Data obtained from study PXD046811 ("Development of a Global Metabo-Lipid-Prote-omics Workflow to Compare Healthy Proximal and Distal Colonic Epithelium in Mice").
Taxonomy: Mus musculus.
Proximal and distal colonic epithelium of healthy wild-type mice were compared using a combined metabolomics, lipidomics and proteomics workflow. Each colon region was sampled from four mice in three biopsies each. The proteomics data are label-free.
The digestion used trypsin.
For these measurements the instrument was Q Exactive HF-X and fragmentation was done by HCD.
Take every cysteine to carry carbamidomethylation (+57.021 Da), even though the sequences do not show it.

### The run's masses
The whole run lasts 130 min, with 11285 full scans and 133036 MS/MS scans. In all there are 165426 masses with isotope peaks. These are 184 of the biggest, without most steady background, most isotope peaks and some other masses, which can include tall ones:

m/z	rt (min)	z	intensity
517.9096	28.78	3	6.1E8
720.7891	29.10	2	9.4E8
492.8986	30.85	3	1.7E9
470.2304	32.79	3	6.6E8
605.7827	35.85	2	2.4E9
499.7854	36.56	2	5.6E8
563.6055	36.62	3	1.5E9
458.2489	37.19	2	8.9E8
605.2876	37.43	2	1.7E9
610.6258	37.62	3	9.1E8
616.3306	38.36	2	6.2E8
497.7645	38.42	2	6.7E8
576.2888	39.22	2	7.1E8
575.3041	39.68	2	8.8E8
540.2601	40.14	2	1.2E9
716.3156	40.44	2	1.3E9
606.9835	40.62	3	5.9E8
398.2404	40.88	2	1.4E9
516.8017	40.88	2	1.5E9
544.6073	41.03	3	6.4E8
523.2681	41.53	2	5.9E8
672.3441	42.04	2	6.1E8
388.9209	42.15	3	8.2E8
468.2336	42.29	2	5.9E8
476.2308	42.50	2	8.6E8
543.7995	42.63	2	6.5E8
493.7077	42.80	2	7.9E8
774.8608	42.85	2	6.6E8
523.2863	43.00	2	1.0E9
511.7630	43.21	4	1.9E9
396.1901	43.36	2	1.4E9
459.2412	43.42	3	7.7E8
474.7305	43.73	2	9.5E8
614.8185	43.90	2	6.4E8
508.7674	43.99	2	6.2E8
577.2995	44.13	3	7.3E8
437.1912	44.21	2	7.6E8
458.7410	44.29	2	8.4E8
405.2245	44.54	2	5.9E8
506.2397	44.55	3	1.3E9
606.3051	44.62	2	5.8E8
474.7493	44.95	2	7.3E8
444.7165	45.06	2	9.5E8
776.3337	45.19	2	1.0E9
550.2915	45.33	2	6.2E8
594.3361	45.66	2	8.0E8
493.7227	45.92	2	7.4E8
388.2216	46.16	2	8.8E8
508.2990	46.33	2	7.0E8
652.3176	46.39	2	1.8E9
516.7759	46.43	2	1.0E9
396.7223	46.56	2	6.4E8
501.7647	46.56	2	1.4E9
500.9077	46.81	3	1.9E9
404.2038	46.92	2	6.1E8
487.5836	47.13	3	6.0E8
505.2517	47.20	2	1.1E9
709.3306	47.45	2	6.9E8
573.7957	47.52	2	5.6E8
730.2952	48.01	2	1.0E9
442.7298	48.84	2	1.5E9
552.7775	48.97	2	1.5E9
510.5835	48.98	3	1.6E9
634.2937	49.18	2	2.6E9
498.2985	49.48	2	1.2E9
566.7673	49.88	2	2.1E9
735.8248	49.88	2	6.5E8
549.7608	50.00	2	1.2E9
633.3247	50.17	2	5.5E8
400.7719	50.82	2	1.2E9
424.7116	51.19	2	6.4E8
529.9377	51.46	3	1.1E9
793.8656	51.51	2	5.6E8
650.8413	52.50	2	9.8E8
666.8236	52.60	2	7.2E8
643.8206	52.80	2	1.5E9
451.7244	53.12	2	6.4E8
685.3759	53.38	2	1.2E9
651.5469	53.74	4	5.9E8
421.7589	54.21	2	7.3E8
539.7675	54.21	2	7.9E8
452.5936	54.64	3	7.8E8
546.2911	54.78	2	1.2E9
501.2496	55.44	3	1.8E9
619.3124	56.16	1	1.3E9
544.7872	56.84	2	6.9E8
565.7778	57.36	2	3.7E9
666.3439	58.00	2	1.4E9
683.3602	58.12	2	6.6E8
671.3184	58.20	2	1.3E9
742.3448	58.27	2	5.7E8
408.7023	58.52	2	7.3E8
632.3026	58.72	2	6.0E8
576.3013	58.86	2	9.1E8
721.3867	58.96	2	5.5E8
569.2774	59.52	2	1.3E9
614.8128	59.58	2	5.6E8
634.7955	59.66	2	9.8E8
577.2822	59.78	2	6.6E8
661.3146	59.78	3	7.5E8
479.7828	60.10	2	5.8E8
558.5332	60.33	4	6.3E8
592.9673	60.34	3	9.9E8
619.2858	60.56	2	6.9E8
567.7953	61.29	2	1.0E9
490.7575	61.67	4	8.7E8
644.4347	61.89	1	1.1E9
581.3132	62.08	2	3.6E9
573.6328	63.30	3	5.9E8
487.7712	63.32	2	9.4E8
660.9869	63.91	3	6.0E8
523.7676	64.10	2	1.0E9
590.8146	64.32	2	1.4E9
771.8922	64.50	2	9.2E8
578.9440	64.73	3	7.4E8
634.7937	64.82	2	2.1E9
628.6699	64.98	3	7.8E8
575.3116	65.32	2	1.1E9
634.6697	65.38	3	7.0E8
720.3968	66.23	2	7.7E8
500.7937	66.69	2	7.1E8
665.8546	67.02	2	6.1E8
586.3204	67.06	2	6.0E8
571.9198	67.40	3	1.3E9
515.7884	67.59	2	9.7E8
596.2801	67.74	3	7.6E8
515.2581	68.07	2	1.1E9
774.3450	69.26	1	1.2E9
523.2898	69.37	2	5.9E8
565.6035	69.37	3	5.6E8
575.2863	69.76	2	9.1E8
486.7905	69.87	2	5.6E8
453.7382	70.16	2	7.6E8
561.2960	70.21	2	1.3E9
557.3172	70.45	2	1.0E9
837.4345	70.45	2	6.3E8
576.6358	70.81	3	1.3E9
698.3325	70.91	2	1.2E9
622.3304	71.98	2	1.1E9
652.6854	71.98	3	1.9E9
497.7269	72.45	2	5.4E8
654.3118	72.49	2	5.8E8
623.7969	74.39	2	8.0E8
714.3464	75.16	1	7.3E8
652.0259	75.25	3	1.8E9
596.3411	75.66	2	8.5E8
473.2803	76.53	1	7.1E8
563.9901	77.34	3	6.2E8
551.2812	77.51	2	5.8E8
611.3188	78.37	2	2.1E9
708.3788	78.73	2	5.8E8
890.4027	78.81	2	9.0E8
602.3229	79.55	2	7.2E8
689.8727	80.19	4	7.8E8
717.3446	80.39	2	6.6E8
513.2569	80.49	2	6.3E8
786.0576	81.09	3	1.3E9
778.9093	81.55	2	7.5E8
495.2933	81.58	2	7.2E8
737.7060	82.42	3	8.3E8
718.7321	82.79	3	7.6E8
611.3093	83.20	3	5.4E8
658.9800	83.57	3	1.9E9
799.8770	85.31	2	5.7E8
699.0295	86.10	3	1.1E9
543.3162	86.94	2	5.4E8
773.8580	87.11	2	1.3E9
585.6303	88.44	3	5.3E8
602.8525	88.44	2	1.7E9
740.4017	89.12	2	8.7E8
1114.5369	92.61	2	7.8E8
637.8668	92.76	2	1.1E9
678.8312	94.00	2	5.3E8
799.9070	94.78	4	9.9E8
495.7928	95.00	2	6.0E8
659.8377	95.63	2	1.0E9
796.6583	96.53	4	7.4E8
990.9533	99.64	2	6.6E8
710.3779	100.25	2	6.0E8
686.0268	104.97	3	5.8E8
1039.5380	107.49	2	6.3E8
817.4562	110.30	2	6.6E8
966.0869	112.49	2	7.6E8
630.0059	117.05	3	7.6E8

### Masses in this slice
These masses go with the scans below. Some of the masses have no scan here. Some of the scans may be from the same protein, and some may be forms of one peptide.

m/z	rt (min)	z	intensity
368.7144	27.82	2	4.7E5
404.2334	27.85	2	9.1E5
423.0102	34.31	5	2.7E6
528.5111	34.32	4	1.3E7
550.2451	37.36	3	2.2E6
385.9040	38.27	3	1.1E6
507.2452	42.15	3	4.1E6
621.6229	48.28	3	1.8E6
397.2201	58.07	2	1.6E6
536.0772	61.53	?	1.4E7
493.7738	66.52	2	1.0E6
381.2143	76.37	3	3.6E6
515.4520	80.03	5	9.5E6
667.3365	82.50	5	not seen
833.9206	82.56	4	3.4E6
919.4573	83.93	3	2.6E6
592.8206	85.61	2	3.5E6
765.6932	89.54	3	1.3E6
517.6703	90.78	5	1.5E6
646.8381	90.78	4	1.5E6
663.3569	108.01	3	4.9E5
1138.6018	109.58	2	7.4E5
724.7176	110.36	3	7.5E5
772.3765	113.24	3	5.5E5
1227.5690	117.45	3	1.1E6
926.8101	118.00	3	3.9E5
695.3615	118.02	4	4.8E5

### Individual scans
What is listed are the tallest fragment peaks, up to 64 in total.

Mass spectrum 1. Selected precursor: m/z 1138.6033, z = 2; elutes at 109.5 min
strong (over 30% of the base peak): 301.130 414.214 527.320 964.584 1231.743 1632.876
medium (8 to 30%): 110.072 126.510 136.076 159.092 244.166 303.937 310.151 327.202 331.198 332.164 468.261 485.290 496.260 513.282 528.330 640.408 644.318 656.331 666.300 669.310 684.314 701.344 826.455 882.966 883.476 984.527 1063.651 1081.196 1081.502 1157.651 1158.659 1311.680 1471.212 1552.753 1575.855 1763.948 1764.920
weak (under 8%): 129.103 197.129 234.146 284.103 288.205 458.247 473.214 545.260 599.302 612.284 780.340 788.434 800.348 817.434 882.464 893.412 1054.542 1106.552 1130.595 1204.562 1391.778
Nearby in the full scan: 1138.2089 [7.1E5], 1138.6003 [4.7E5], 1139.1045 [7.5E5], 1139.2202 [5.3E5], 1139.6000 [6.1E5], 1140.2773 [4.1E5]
What it could be: {"WNLVMGPSCPAVPLNLPVSPK": 0.99}
Interpreted peaks:
ion	m/z
y9+	964.584
b3+	414.214
b2+	301.130
y12+	1231.743
y5+	527.320
y16+	1632.876
y15+	1575.855
b4+	513.282
internal NLV	327.202
b5+	644.318
imm. W	159.092
y2+	244.166
y3+	331.198
a4+	485.290
y10+	1063.651
y17++ iso1	882.966
b6-NH3+	684.314
b4-NH3+	496.260
y6+	640.408
b6+	701.344
y1-H2O+	129.103
y13+	1391.778
internal PSCPAV	612.284
y15++	788.434
y17++	882.464
internal NLVM	458.247
b2-NH3+	284.103
internal VP	197.129

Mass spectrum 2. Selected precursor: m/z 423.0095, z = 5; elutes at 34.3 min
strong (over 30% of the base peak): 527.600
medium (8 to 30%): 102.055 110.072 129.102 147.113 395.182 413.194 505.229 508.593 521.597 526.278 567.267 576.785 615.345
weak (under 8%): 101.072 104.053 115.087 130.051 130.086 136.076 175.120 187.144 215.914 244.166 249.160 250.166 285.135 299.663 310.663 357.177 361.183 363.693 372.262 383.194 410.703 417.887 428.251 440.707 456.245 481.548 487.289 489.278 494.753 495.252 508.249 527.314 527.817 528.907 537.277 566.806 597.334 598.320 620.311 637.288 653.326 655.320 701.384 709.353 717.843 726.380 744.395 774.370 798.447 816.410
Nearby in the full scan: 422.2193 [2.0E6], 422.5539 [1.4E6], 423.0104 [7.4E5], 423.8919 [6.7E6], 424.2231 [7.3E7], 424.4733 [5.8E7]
What it could be: {"VKAEVAAGDHPTDAEMKGER": 0.99}
Interpreted peaks:
ion	m/z
y14+++	505.229
imm. E	102.055
imm. H	110.072
y10++	567.267
y15+++	528.907
y3+	361.183
y13+++	481.548
y7++	410.703
y4+	489.278
y5++	310.663
b4+	428.251
imm. M	104.053
y1+	175.120
b5+	527.314
Probable second peptide in the scan: HFQLEQDKPK, 3+, precursor 423.89. Ions: y1+ 147.113, y2+ 244.166, b2+ 285.135, y3+ 372.262, b3+ 413.194, y4+ 487.289, b4+ 526.278, y5+ 615.345, b5+ 655.320

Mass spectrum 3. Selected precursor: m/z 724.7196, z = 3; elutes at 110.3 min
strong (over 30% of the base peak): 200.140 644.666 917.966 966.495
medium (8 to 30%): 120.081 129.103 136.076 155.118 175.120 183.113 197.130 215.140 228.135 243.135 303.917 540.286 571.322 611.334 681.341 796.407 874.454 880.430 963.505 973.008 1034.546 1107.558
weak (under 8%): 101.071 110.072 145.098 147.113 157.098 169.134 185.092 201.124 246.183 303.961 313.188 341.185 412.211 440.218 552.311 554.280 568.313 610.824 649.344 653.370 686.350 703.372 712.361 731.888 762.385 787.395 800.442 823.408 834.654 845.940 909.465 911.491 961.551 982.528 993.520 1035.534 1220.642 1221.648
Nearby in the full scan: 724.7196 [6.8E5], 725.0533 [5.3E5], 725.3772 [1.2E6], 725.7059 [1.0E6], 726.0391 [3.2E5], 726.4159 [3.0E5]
What it could be: {"NIPVNEKETLAYFIYMVK": 0.90}
Interpreted peaks:
ion	m/z
a2+	200.140
y16++	973.008
b2+	228.135
imm. F	120.081
imm. Y	136.076
y1-H2O+	129.103
y8+	1034.546
y7+	963.505
y4+	540.286
y6+	800.442
y5+	653.370
y1+	147.113
internal PVNEK	568.313
internal PVNE	440.218
y2+	246.183
Probable second peptide in the scan: ELPSGVEELLNLGHDPLADR, 3+, precursor 725.37. Ions: y1+ 175.120, b2+ 243.135, y5+ 571.322, y6+ 686.350, y7+ 823.408, y8+ 880.430, y9+ 993.520, y10+ 1107.558, y11+ 1220.642

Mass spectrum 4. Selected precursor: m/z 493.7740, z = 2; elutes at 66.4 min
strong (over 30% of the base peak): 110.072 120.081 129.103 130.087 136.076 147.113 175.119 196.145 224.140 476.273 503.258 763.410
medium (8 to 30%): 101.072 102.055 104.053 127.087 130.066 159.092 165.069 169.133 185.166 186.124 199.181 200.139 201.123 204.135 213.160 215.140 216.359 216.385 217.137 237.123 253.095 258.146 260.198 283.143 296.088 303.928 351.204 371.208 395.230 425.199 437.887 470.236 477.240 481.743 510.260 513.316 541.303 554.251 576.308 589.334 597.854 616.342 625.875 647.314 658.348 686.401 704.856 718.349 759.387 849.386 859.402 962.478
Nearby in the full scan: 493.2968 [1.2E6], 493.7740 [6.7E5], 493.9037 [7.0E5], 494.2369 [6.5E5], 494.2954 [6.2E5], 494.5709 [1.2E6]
What it could be: unidentified
Several fragments fit a peptide of similar m/z: M[Oxidation]QELLMAHDFTK, 3+, precursor 493.90. Ions: y1+ 147.113, y3+ 395.230, y4+ 510.260, y5+ 647.314, y6+ 718.349, y7+ 849.386, y8+ 962.478

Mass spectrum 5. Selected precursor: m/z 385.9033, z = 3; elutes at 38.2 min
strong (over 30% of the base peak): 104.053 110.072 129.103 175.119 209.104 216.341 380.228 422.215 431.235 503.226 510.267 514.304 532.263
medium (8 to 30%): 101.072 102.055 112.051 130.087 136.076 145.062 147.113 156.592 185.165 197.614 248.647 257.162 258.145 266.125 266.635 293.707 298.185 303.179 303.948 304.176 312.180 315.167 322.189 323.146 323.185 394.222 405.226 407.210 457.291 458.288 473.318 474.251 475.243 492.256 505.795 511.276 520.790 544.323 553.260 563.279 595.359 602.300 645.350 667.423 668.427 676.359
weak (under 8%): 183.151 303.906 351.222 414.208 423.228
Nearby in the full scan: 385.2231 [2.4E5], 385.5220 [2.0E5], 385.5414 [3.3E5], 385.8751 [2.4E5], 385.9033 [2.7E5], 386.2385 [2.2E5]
What it could be: {"KLRDVLQQR": 0.99}
Interpreted peaks:
ion	m/z
y1+	175.119
y8++	514.304
parent-NH3+++	380.228
y3+	431.235
b4-NH3++	248.647
y2+	303.179
y8-NH3++	505.795
b5-NH3+	595.359
y4+	544.323
imm. Q	101.072
b4++	257.162
b5-NH3++	298.185
y3-NH3+	414.208
Probable second peptide in the scan: HALTSLGYHR, 3+, precursor 385.54. Ions: b2+ 209.104, y2+ 312.180, b3+ 322.189, y3+ 475.243, b5+ 510.267, y4+ 532.263, y5+ 645.350

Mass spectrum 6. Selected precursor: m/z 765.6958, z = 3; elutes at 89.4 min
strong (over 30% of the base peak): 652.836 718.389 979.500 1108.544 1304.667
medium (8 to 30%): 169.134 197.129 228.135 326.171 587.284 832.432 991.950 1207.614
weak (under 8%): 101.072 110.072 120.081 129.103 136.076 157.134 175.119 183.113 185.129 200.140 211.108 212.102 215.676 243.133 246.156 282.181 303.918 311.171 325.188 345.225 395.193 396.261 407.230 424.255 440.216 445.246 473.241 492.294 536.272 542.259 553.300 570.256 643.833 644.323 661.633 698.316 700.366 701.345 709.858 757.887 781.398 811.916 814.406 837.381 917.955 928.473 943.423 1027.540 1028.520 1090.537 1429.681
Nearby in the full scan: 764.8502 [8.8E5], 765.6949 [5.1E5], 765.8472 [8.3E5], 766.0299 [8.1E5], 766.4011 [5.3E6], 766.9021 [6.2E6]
What it could be: {"ALQPPDPTRDYFSLMNCNR": 0.90}
Interpreted peaks:
ion	m/z
y16++	991.950
y13++	837.381
y16+++	661.633
imm. F	120.081
imm. Q	101.072
y1+	175.119
a2+	157.134
y15++	943.423
b2+	185.129
imm. Y	136.076
b12++	701.345
Probable second peptide in the scan: INPVEFNPEFVAR, 2+, precursor 766.40. Ions: b2+ 228.135, y2+ 246.156, b3+ 325.188, y3+ 345.225, b4+ 424.255, y4+ 492.294, b5+ 553.300, b6+ 700.366, y6+ 718.389, b7+ 814.406, y7+ 832.432, y8+ 979.500, y9+ 1108.544, y10+ 1207.614, y11+ 1304.667

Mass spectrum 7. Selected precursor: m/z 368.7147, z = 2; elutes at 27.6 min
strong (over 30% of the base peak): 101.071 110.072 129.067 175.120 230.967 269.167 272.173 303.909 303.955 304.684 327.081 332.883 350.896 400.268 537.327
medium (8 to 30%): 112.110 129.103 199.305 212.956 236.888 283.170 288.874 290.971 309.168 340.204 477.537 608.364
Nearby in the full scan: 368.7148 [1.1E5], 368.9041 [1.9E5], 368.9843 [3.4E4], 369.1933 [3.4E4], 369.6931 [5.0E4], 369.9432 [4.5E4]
What it could be: {"GAAHKPR": 0.99}
Interpreted peaks:
ion	m/z
y4++	269.167
y5++	304.684
imm. H	110.072
y2+	272.173
y3+	400.268
y4+	537.327
y1+	175.120
b2+	129.067
a2+	101.071
y6++	340.204
y5+	608.364

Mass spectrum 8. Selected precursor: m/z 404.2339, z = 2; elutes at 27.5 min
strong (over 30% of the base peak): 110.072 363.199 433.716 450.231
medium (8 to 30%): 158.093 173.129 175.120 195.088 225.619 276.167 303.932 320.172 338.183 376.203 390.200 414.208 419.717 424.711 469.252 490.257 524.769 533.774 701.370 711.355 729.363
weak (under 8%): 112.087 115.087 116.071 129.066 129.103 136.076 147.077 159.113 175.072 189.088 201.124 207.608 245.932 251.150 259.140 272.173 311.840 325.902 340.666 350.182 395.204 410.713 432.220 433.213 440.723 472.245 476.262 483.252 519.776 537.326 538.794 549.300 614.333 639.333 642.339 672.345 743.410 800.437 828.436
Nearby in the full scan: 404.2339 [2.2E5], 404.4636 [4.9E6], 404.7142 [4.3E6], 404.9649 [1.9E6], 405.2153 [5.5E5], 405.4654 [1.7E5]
What it could be: {"AGAAHKPR": 0.30}
Interpreted peaks:
ion	m/z
imm. H	110.072
y1+	175.120
y1-NH3+	158.093
b2+	129.066
y2+	272.173
y4+	537.326
imm. R-NH3	112.087

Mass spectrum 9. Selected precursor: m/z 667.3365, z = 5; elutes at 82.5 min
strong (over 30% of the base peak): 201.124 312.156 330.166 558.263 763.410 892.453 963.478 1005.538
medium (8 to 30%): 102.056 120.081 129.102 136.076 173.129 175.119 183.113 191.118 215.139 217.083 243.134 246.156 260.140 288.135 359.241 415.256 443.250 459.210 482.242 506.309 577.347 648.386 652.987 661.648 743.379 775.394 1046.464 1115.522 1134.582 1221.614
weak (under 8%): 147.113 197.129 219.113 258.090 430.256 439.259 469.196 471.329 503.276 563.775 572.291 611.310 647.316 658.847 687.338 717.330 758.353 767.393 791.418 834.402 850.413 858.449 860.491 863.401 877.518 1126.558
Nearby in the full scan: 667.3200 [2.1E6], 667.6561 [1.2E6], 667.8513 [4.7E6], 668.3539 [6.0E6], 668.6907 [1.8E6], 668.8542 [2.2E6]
What it could be: {"HAYYVTVEAAPYWLQKPQSHLYGPGETAR": 0.90}
Interpreted peaks:
ion	m/z
y9+	963.478
y9++	482.242
imm. Y	136.076
y2+	246.156
y19+++	743.379
y1+	175.119
imm. E	102.056
b6-H2O+	717.330
y7+	687.338
b7+	834.402
y8+	850.413
Probable second peptide in the scan: ISEIEDAAFLAR, 2+, precursor 667.85. Ions: b2+ 201.124, b3+ 330.166, y3+ 359.241, b4+ 443.250, y4+ 506.309, b5+ 572.291, y5+ 577.347, b7+ 758.353, y7+ 763.410, y8+ 892.453, y9+ 1005.538, y10+ 1134.582, y11+ 1221.614

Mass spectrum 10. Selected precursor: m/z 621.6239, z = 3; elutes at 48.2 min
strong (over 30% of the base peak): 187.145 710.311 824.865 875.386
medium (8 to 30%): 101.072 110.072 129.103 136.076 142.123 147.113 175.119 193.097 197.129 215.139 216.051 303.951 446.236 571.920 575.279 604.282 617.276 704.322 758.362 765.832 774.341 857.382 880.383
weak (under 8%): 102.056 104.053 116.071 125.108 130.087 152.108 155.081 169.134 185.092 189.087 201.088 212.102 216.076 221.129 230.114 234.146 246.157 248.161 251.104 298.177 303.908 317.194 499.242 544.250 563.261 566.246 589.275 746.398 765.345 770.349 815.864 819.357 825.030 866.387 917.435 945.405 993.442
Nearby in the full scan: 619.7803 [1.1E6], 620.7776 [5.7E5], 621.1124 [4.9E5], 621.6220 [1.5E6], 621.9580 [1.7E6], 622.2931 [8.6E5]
What it could be: {"LTTQWREEDEEEAAR": 0.99}
Interpreted peaks:
ion	m/z
y13++	824.865
y14++	875.386
y11++	710.311
a2+	187.145
b2+	215.139
y12++	774.341
y1+	175.119
y10++	617.276
y4+	446.236
y6+	704.322
y5+	575.279
b2-H2O+	197.129
y12-NH3++	765.832
imm. Q	101.072
y3+	317.194
y14-H2O++	866.387
y7+	819.357
imm. E	102.056
b3-H2O+	298.177
internal TQ	230.114
y13-H2O++	815.864
internal EA	201.088
internal TQ-H2O	212.102
y2+	246.157

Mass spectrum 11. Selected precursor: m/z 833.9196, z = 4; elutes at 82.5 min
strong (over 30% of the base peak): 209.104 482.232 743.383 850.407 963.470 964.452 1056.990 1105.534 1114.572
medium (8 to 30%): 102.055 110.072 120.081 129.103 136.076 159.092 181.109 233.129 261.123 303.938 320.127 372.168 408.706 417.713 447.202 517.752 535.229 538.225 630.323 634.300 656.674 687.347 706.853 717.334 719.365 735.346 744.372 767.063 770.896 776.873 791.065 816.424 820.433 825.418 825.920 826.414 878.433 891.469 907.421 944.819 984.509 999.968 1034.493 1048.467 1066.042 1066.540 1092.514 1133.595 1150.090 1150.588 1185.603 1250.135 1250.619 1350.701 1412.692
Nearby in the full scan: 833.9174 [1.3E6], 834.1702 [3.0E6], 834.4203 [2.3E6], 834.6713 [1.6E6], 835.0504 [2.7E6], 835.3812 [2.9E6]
The same neutral mass as scan 9, in a different charge state and at about the same time. Shared peaks include scan 9's y7+, y8+ and y19+++.
What it could be: {"HAYYVTVEAAPYWLQKPQSHLYGPGETAR": 0.99}
Interpreted peaks:
ion	m/z
y19++	1114.572
y19+++	743.383
y8+	850.407
b10+	1105.534
b8++	482.232
b2+	209.104
b8+	963.470
y17++	984.509
b7-H2O++	408.706
y7+	687.347
y16++	891.469
b6-H2O+	717.334
b9+	1034.493
b9++	517.752
y13+	1412.692
imm. H	110.072
imm. W	159.092
y13++	706.853
b6+	735.346
b5+	634.300
y18++ iso1	1066.540
y20++ iso1	1150.588
b7++	417.713
y15-NH3++	826.414
internal PY-CO	233.129
y14++	770.896
internal PYW	447.202
b4+	535.229
y15-H2O++	825.920
imm. E	102.055
y18++	1066.042
y17+++	656.674
internal PY	261.123
y6+	630.323
b20++	1185.603
imm. Y	136.076
y20++	1150.090
b3+	372.168
y22++	1250.135
y20+++	767.063
a2+	181.109

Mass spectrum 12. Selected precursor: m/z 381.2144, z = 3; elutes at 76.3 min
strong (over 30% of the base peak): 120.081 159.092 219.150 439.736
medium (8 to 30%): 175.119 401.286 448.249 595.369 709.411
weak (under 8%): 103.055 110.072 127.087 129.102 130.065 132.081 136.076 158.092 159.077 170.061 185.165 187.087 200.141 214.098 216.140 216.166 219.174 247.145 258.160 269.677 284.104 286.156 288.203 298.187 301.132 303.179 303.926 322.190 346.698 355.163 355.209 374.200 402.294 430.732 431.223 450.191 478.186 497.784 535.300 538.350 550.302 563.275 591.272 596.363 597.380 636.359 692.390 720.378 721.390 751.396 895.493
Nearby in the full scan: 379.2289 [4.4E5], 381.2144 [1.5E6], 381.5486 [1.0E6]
What it could be: {"FVWNGHLLR": 0.99}
Interpreted peaks:
ion	m/z
imm. F	120.081
y7-NH3++	439.736
a2+	219.150
imm. W	159.092
y6+	709.411
y5+	595.369
y7++	448.249
y1+	175.119
y3+	401.286
y2+	288.203
y6++	355.209
y4+	538.350
b2+	247.145
internal VW-CO	258.160
y5++	298.187
y7+	895.493
y6-NH3+	692.390
imm. H	110.072
y4++	269.677
internal VW	286.156
internal WN	301.132
y6-NH3++	346.698
y8++	497.784
y1-NH3+	158.092

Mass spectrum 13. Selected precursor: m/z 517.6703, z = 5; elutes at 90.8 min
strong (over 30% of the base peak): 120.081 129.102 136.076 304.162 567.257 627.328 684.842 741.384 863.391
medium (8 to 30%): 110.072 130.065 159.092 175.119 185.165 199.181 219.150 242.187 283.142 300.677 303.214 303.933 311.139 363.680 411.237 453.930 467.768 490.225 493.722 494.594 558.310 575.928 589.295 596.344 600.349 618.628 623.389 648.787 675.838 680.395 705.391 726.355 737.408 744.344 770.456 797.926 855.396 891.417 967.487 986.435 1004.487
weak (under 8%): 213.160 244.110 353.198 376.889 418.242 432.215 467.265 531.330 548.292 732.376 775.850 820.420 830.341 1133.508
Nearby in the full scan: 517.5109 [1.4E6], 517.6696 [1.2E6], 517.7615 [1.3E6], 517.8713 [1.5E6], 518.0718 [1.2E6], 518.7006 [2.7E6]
What it could be: {"VFVHYTGWLLDGTKFDSSLDRK": 0.99}
Interpreted peaks:
ion	m/z
imm. F	120.081
y1-H2O+	129.102
y12++	684.842
y13++	741.384
imm. Y	136.076
y11++	627.328
a2+	219.150
imm. H	110.072
imm. W	159.092
y5-H2O+	600.349
y8+	967.487
y6+	705.391
y14++	797.926
y2+	303.214
y5-H2O++	300.677
y12-H2O++	675.838
y13+++	494.594
y13-H2O++	732.376
y7+	820.420
y9++	548.292
y3+	418.242
y6++	353.198
internal GW	244.110
y4+	531.330
Probable second peptide in the scan: VLKPGGAFYFMEHVADER, 4+, precursor 517.26. Ions: y1+ 175.119, b2+ 213.160, y2+ 304.162, y4+ 490.225, y5+ 589.295, b7+ 623.389, y6+ 726.355, b8+ 770.456, y7+ 855.396, y8+ 986.435, y9+ 1133.508

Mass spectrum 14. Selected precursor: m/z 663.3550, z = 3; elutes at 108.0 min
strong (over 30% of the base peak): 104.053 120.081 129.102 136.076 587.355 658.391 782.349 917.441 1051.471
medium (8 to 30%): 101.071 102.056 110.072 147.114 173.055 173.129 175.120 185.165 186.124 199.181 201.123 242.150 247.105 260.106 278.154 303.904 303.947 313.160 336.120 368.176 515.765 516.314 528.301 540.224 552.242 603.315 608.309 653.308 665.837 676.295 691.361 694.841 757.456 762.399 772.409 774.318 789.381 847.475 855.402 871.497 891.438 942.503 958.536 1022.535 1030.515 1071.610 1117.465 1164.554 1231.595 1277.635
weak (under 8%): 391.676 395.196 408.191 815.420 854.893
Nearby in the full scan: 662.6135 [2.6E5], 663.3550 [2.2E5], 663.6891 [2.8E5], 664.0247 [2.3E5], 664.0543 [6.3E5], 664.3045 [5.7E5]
What it could be: {"KMDDSVLQLSNVAAELVR": 0.99}
Interpreted peaks:
ion	m/z
y6+	658.391
imm. M	104.053
y5+	587.355
b8+	917.441
b6+	676.295
y9+	958.536
imm. E	102.056
b7+	789.381
y8+	871.497
imm. Q	101.071
y1+	175.120
y7+	757.456
internal VAA	242.150
b12++	665.837
y4+	516.314
y10+	1071.610
b9+	1030.515
b9++	515.765
b11+	1231.595
b7++	395.196

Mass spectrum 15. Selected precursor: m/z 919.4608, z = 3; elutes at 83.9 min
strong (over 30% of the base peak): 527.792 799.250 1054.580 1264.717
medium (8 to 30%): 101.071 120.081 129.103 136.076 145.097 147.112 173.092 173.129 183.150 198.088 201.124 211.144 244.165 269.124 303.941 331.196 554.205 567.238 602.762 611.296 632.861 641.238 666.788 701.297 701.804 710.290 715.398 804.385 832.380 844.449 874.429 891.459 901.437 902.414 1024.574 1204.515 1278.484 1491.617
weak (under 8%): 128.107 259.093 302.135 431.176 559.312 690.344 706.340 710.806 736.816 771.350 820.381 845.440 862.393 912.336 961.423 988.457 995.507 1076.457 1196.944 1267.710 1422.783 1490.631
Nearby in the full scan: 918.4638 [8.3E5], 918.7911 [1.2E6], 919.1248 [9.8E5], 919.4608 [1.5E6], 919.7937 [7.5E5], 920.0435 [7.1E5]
What it could be: {"TAEEMKAAEN[Deamidated]GAQSAPLPLEGVDISPK at M+2": 0.90}
Interpreted peaks:
ion	m/z
y12+	1264.717
y10+	1054.580
y10++	527.792
internal PL-CO	183.150
b14-NH3++	701.804
internal PL	211.144
y1-H2O+	129.103
b2+	173.092
b14-H2O++	701.297
internal IS	201.124
internal IS-CO	173.129
b12+	1204.515
y8+	844.449
a2+	145.097
y12++	632.861
y7+	715.398
b12++	602.762
imm. Q	101.071
y2+	244.165
b13++	666.788
b11++	567.238
y3+	331.196
y1+	147.112
b8+	832.380
b4+	431.176
y5+	559.312
y14+	1422.783
internal EE	259.093
b15+	1490.631
b9+	961.423
b15-H2O++	736.816
b10+	1076.457
b3+	302.135

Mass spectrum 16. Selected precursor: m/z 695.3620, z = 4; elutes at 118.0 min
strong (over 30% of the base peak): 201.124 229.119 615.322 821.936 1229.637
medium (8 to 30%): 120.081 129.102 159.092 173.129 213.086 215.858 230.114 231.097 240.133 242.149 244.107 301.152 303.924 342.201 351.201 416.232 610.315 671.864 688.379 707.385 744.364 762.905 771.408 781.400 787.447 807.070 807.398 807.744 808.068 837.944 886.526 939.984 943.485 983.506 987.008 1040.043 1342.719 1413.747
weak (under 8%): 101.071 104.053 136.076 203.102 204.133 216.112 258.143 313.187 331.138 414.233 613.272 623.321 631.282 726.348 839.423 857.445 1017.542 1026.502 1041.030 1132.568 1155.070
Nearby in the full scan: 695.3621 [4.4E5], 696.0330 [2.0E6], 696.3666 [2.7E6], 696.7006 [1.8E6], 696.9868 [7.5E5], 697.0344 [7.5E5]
What it could be: {"DLLQTELSGFLDVQKDADAVDKVMK": 0.90}
Interpreted peaks:
ion	m/z
a2+	201.124
b2+	229.119
y18++	983.506
y17++	939.984
imm. F	120.081
y19++	1040.043
y14++	781.400
y15++	837.944
b13-H2O+	1413.747
y6-H2O++	351.201
y1-H2O+	129.102
y11++	610.315
b3+	342.201
y21++	1155.070
imm. M	104.053
internal AVDK	414.233
imm. Q	101.071
Probable second peptide in the scan: ISGWTQALPDMVVSHLFGK, 3+, precursor 696.03. Ions: y2+ 204.133, b3+ 258.143, y6+ 688.379, b7+ 744.364, y7+ 787.447, y11+ 1229.637, y12+ 1342.719

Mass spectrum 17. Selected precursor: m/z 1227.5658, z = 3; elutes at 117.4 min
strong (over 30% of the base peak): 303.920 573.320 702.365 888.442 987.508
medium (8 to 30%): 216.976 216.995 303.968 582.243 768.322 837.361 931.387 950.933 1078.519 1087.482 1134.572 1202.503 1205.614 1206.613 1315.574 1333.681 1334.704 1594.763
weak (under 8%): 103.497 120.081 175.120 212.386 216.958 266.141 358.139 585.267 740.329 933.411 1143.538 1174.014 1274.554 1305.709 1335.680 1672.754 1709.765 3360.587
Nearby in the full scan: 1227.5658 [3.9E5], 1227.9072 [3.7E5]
What it could be: {"HAQGGMWYGVDINNENIADNFQAFVWEPAMVR at M+1": 0.30, "HAQGGMWYGVDIN[Deamidated]NENIADNFQAFVWEPAMVR": 0.25, "HAQGGMWYGVDINN[Deamidated]ENIADNFQAFVWEPAMVR": 0.25, "HAQGGMWYGVDINNEN[Deamidated]IADNFQAFVWEPAMVR": 0.10}
Interpreted peaks (first sequence):
ion	m/z
y5+	573.320
y7+	888.442
y6+	702.365
y8+	987.508
y9+	1134.572
b10+	1087.482
b8+	931.387
b7+	768.322
b12+	1315.574
y10+ iso1	1206.613
y10+	1205.614
y11+	1333.681
b6+	582.243
b11+	1202.503
y13+	1594.763
y1+	175.120
b21++	1174.014
imm. F	120.081
a7+	740.329

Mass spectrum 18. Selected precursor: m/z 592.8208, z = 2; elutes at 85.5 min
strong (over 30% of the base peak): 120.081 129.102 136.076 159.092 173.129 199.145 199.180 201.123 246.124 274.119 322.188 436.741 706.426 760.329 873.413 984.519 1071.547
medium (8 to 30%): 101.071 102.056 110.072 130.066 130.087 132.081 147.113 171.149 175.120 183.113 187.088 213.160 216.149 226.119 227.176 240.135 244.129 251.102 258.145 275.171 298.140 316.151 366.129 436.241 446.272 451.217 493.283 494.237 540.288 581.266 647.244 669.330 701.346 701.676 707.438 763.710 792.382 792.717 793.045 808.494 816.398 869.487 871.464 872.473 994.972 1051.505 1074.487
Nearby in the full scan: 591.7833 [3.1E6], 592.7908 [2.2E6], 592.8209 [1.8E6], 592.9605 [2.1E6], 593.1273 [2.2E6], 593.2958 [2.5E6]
What it could be: {"LSDYLFTVAR": 0.99}
Interpreted peaks:
ion	m/z
y6+	706.426
y8+	984.519
b2+	201.123
a2+	173.129
y9+	1071.547
imm. F	120.081
imm. Y	136.076
b3+	316.151
y7+	869.487
y4+	446.272
y1+	175.120
b3-H2O+	298.140
internal SDY	366.129
b2-H2O+	183.113

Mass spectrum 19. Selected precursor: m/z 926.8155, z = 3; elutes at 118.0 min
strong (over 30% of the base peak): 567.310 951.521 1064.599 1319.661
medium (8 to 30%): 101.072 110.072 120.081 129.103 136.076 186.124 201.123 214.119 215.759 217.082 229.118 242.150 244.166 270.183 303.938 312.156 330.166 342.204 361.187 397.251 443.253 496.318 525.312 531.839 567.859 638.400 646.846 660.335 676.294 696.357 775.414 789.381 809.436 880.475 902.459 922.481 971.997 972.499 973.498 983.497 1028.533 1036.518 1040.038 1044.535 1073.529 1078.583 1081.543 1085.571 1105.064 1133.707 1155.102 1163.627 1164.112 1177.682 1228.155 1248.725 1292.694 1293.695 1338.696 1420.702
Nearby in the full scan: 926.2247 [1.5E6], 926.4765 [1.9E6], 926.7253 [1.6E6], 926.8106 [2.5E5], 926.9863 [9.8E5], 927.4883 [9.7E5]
The same neutral mass as scan 16, at another charge and at about the same time. The peaks in common include that scan's b2+, b3+, y18++ and y19++.
What it could be: {"DLLQTELSGFLDVQKDADAVDKVMK": 0.60}
Interpreted peaks:
ion	m/z
y21++	1155.102
b2+	229.118
a2+	201.123
imm. F	120.081
y1-H2O+	129.103
y10-H2O+	1073.529
y18++	983.497
y16-H2O++	902.459
y19++	1040.038
imm. Q	101.072
b3+	342.204
Probable second peptide in the scan: NVFDEAILAALEPPEPK, 2+, precursor 926.99. Ions: b2+ 214.119, y2+ 244.166, b3+ 361.187, y5+ 567.310, b6+ 676.294, y6+ 696.357, b7+ 789.381, y7+ 809.436, y8+ 880.475, y9+ 951.521, b9+ 973.498, b10+ 1044.535, y10+ 1064.599, y11+ 1177.682, y12+ 1248.725

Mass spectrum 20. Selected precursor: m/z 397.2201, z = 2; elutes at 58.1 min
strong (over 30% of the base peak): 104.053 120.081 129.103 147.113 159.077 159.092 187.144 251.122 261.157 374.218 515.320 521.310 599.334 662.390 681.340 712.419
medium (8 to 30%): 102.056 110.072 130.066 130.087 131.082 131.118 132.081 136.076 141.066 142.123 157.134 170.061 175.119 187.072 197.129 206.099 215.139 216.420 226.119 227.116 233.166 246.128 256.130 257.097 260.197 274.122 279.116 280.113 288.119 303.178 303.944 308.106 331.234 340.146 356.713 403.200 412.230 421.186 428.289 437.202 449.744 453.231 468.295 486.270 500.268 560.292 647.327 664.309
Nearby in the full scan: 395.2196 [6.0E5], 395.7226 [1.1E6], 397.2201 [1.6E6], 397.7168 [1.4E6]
What it could be: {"MFSPALK": 0.99}
Interpreted peaks:
ion	m/z
y1-H2O+	129.103
a2+	251.122
imm. M	104.053
y1+	147.113
imm. F	120.081
y5+	515.320
y6+	662.390
y4+	428.289
y1-NH3+	130.087
y3+	331.234
y2+	260.197
internal SPA	256.130
b6+	647.327
internal FSPA	403.200
b2+	279.116

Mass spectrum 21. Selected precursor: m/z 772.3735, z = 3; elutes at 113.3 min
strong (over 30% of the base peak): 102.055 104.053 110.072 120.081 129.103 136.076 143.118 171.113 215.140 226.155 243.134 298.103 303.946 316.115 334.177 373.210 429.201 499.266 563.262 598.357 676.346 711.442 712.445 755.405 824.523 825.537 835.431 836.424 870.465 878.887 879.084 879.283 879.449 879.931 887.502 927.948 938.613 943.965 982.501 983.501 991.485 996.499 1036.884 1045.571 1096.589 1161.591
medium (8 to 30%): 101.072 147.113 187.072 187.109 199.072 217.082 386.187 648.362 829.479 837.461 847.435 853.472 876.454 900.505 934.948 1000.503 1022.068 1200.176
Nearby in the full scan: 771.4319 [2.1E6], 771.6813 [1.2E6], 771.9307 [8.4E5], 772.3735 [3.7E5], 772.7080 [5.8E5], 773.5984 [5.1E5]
What it could be: {"[Acetyl]-GSELESAM[Oxidation]ETLINVFHAHSGK": 0.90}
Interpreted peaks:
ion	m/z
b3-H2O+	298.103
b3+	316.115
imm. F	120.081
y1-H2O+	129.103
imm. M	104.053
y16++	879.449
y18-H2O++	991.485
imm. E	102.055
imm. H	110.072
y9+	996.499
y17++	943.965
b4+	429.201
y5+	499.266
y1+	147.113
y16-CH4SO++	847.435
y17-H2O++	934.948
y2-NH3+	187.109
b2+	187.072
y18++	1000.503

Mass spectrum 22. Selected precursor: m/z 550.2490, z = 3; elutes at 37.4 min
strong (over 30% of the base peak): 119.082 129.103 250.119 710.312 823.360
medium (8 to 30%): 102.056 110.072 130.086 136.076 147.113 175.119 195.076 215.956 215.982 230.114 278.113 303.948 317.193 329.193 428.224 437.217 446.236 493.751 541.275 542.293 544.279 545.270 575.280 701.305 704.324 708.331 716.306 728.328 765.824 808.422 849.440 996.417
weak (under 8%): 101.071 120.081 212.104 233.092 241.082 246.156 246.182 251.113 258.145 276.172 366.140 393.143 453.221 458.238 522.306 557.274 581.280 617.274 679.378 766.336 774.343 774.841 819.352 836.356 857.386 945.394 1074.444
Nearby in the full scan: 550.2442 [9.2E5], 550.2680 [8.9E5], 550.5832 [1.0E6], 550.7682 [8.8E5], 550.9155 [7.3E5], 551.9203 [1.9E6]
Relative to scan 10, this peptide measures about 214.12 Da lighter. Recurring here: scan 10's y3+, y4+, y5+, y6+, y7+, y10++, y11++ and y12++.
What it could be: {"TQWREEDEEEAAR": 0.99}
Interpreted peaks:
ion	m/z
y11++	710.312
imm. E	102.056
b2+	230.114
y4+	446.236
y12-NH3++	765.824
y5+	575.280
y3+	317.193
y1+	175.119
y11-H2O++	701.305
y6+	704.324
y4-H2O+	428.224
y12++ iso1	774.841
y10++	617.274
y12++	774.343
imm. Q	101.071
y2+	246.156
b7+	945.394
b2-H2O+	212.104
y7+	819.352
y5-H2O+	557.274
b8+	1074.444

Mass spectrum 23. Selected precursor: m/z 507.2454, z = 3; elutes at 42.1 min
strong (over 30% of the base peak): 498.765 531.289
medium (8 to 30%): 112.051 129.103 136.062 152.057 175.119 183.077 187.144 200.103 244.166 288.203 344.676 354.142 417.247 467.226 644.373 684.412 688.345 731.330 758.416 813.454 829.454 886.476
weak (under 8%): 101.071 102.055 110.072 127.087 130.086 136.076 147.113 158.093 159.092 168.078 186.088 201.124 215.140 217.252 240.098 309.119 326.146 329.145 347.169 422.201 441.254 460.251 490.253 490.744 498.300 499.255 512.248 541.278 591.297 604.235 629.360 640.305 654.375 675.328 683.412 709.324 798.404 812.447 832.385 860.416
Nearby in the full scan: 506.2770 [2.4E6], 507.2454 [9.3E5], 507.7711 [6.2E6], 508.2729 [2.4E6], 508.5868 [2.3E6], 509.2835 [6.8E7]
What it could be: {"REGTGTETPMIGDR": 0.90}
Interpreted peaks:
ion	m/z
y1+	175.119
y6+	688.345
y6++	344.676
b7+	731.330
y4+	460.251
y5+	591.297
b3-NH3+	326.146
imm. E	102.055
y1-NH3+	158.093
b8+	832.385
y3+	347.169
Probable second peptide in the scan: QGANINEIR, 2+, precursor 507.77. Ions: b2+ 186.088, y2+ 288.203, y3+ 417.247, y4+ 531.289, y5+ 644.373, y6+ 758.416, y7+ 829.454, y8+ 886.476

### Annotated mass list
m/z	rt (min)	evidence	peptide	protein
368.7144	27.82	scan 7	GAAHKPR	RIKEN cDNA 2200002D01 gene (Q9D809)
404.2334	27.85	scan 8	AGAAHKPR (only a guess)	RIKEN cDNA 2200002D01 gene (Q9D809), if the peptide is right
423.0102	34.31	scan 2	VKAEVAAGDHPTDAEMKGER	Fkbp4
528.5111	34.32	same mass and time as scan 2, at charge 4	VKAEVAAGDHPTDAEMKGER	Fkbp4
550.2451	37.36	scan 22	TQWREEDEEEAAR	Lsp1
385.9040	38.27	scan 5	KLRDVLQQR	Trap1
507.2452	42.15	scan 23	REGTGTETPMIGDR	Fkbp4
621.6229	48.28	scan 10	LTTQWREEDEEEAAR	Lsp1
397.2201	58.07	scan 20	MFSPALK	Nxpe4
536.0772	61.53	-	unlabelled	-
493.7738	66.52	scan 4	unlabelled	-
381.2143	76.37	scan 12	FVWNGHLLR	Sacm1l
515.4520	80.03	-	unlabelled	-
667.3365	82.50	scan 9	HAYYVTVEAAPYWLQKPQSHLYGPGETAR	L1cam
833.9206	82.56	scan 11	HAYYVTVEAAPYWLQKPQSHLYGPGETAR	L1cam
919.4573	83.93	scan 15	TAEEMKAAEN[Deamidated]GAQSAPLPLEGVDISPK at M+2	Fkbp4
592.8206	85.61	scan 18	LSDYLFTVAR	Mmab
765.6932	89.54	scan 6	ALQPPDPTRDYFSLMNCNR	Hscb
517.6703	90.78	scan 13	VFVHYTGWLLDGTKFDSSLDRK	Fkbp4
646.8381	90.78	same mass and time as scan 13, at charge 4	VFVHYTGWLLDGTKFDSSLDRK	Fkbp4
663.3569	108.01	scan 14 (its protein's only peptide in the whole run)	KMDDSVLQLSNVAAELVR	Snx33 (rests on one peptide)
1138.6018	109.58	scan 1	WNLVMGPSCPAVPLNLPVSPK	Nxpe4
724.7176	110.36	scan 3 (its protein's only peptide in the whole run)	NIPVNEKETLAYFIYMVK	Sap30l (rests on one peptide)
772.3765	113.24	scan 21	[Acetyl]-GSELESAM[Oxidation]ETLINVFHAHSGK	S100a1
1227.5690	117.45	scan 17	HAQGGMWYGVDINNENIADNFQAFVWEPAMVR at M+1 (modification uncertain)	Cct7
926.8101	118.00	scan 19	DLLQTELSGFLDVQKDADAVDKVMK (uncertain)	S100a1, if the peptide is right
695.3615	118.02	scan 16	DLLQTELSGFLDVQKDADAVDKVMK	S100a1

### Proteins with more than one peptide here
- Scans 1 and 20: 2 peptides of NXPE family member 4 (Nxpe4, Q52KP5). These scans cover residues 45-65 and 141-147 of its 543 residues.
- Scans 2, 13, 15 and 23: 4 peptides of Peptidyl-prolyl cis-trans isomerase FKBP4 (Fkbp4, P30416). These scans cover residues 2-28, 39-74 and 425-444 of its 458 residues.
- Scans 10 and 22: 2 peptides of Lymphocyte-specific protein 1 (Lsp1, P19973). These scans cover residues 24-38 of its 330 residues.
- Scans 16 and 21: 2 peptides of Protein S100 (S100a1, Q91V77). These scans cover residues 2-22 and 36-60 of its 94 residues. Scan 19 may belong here too.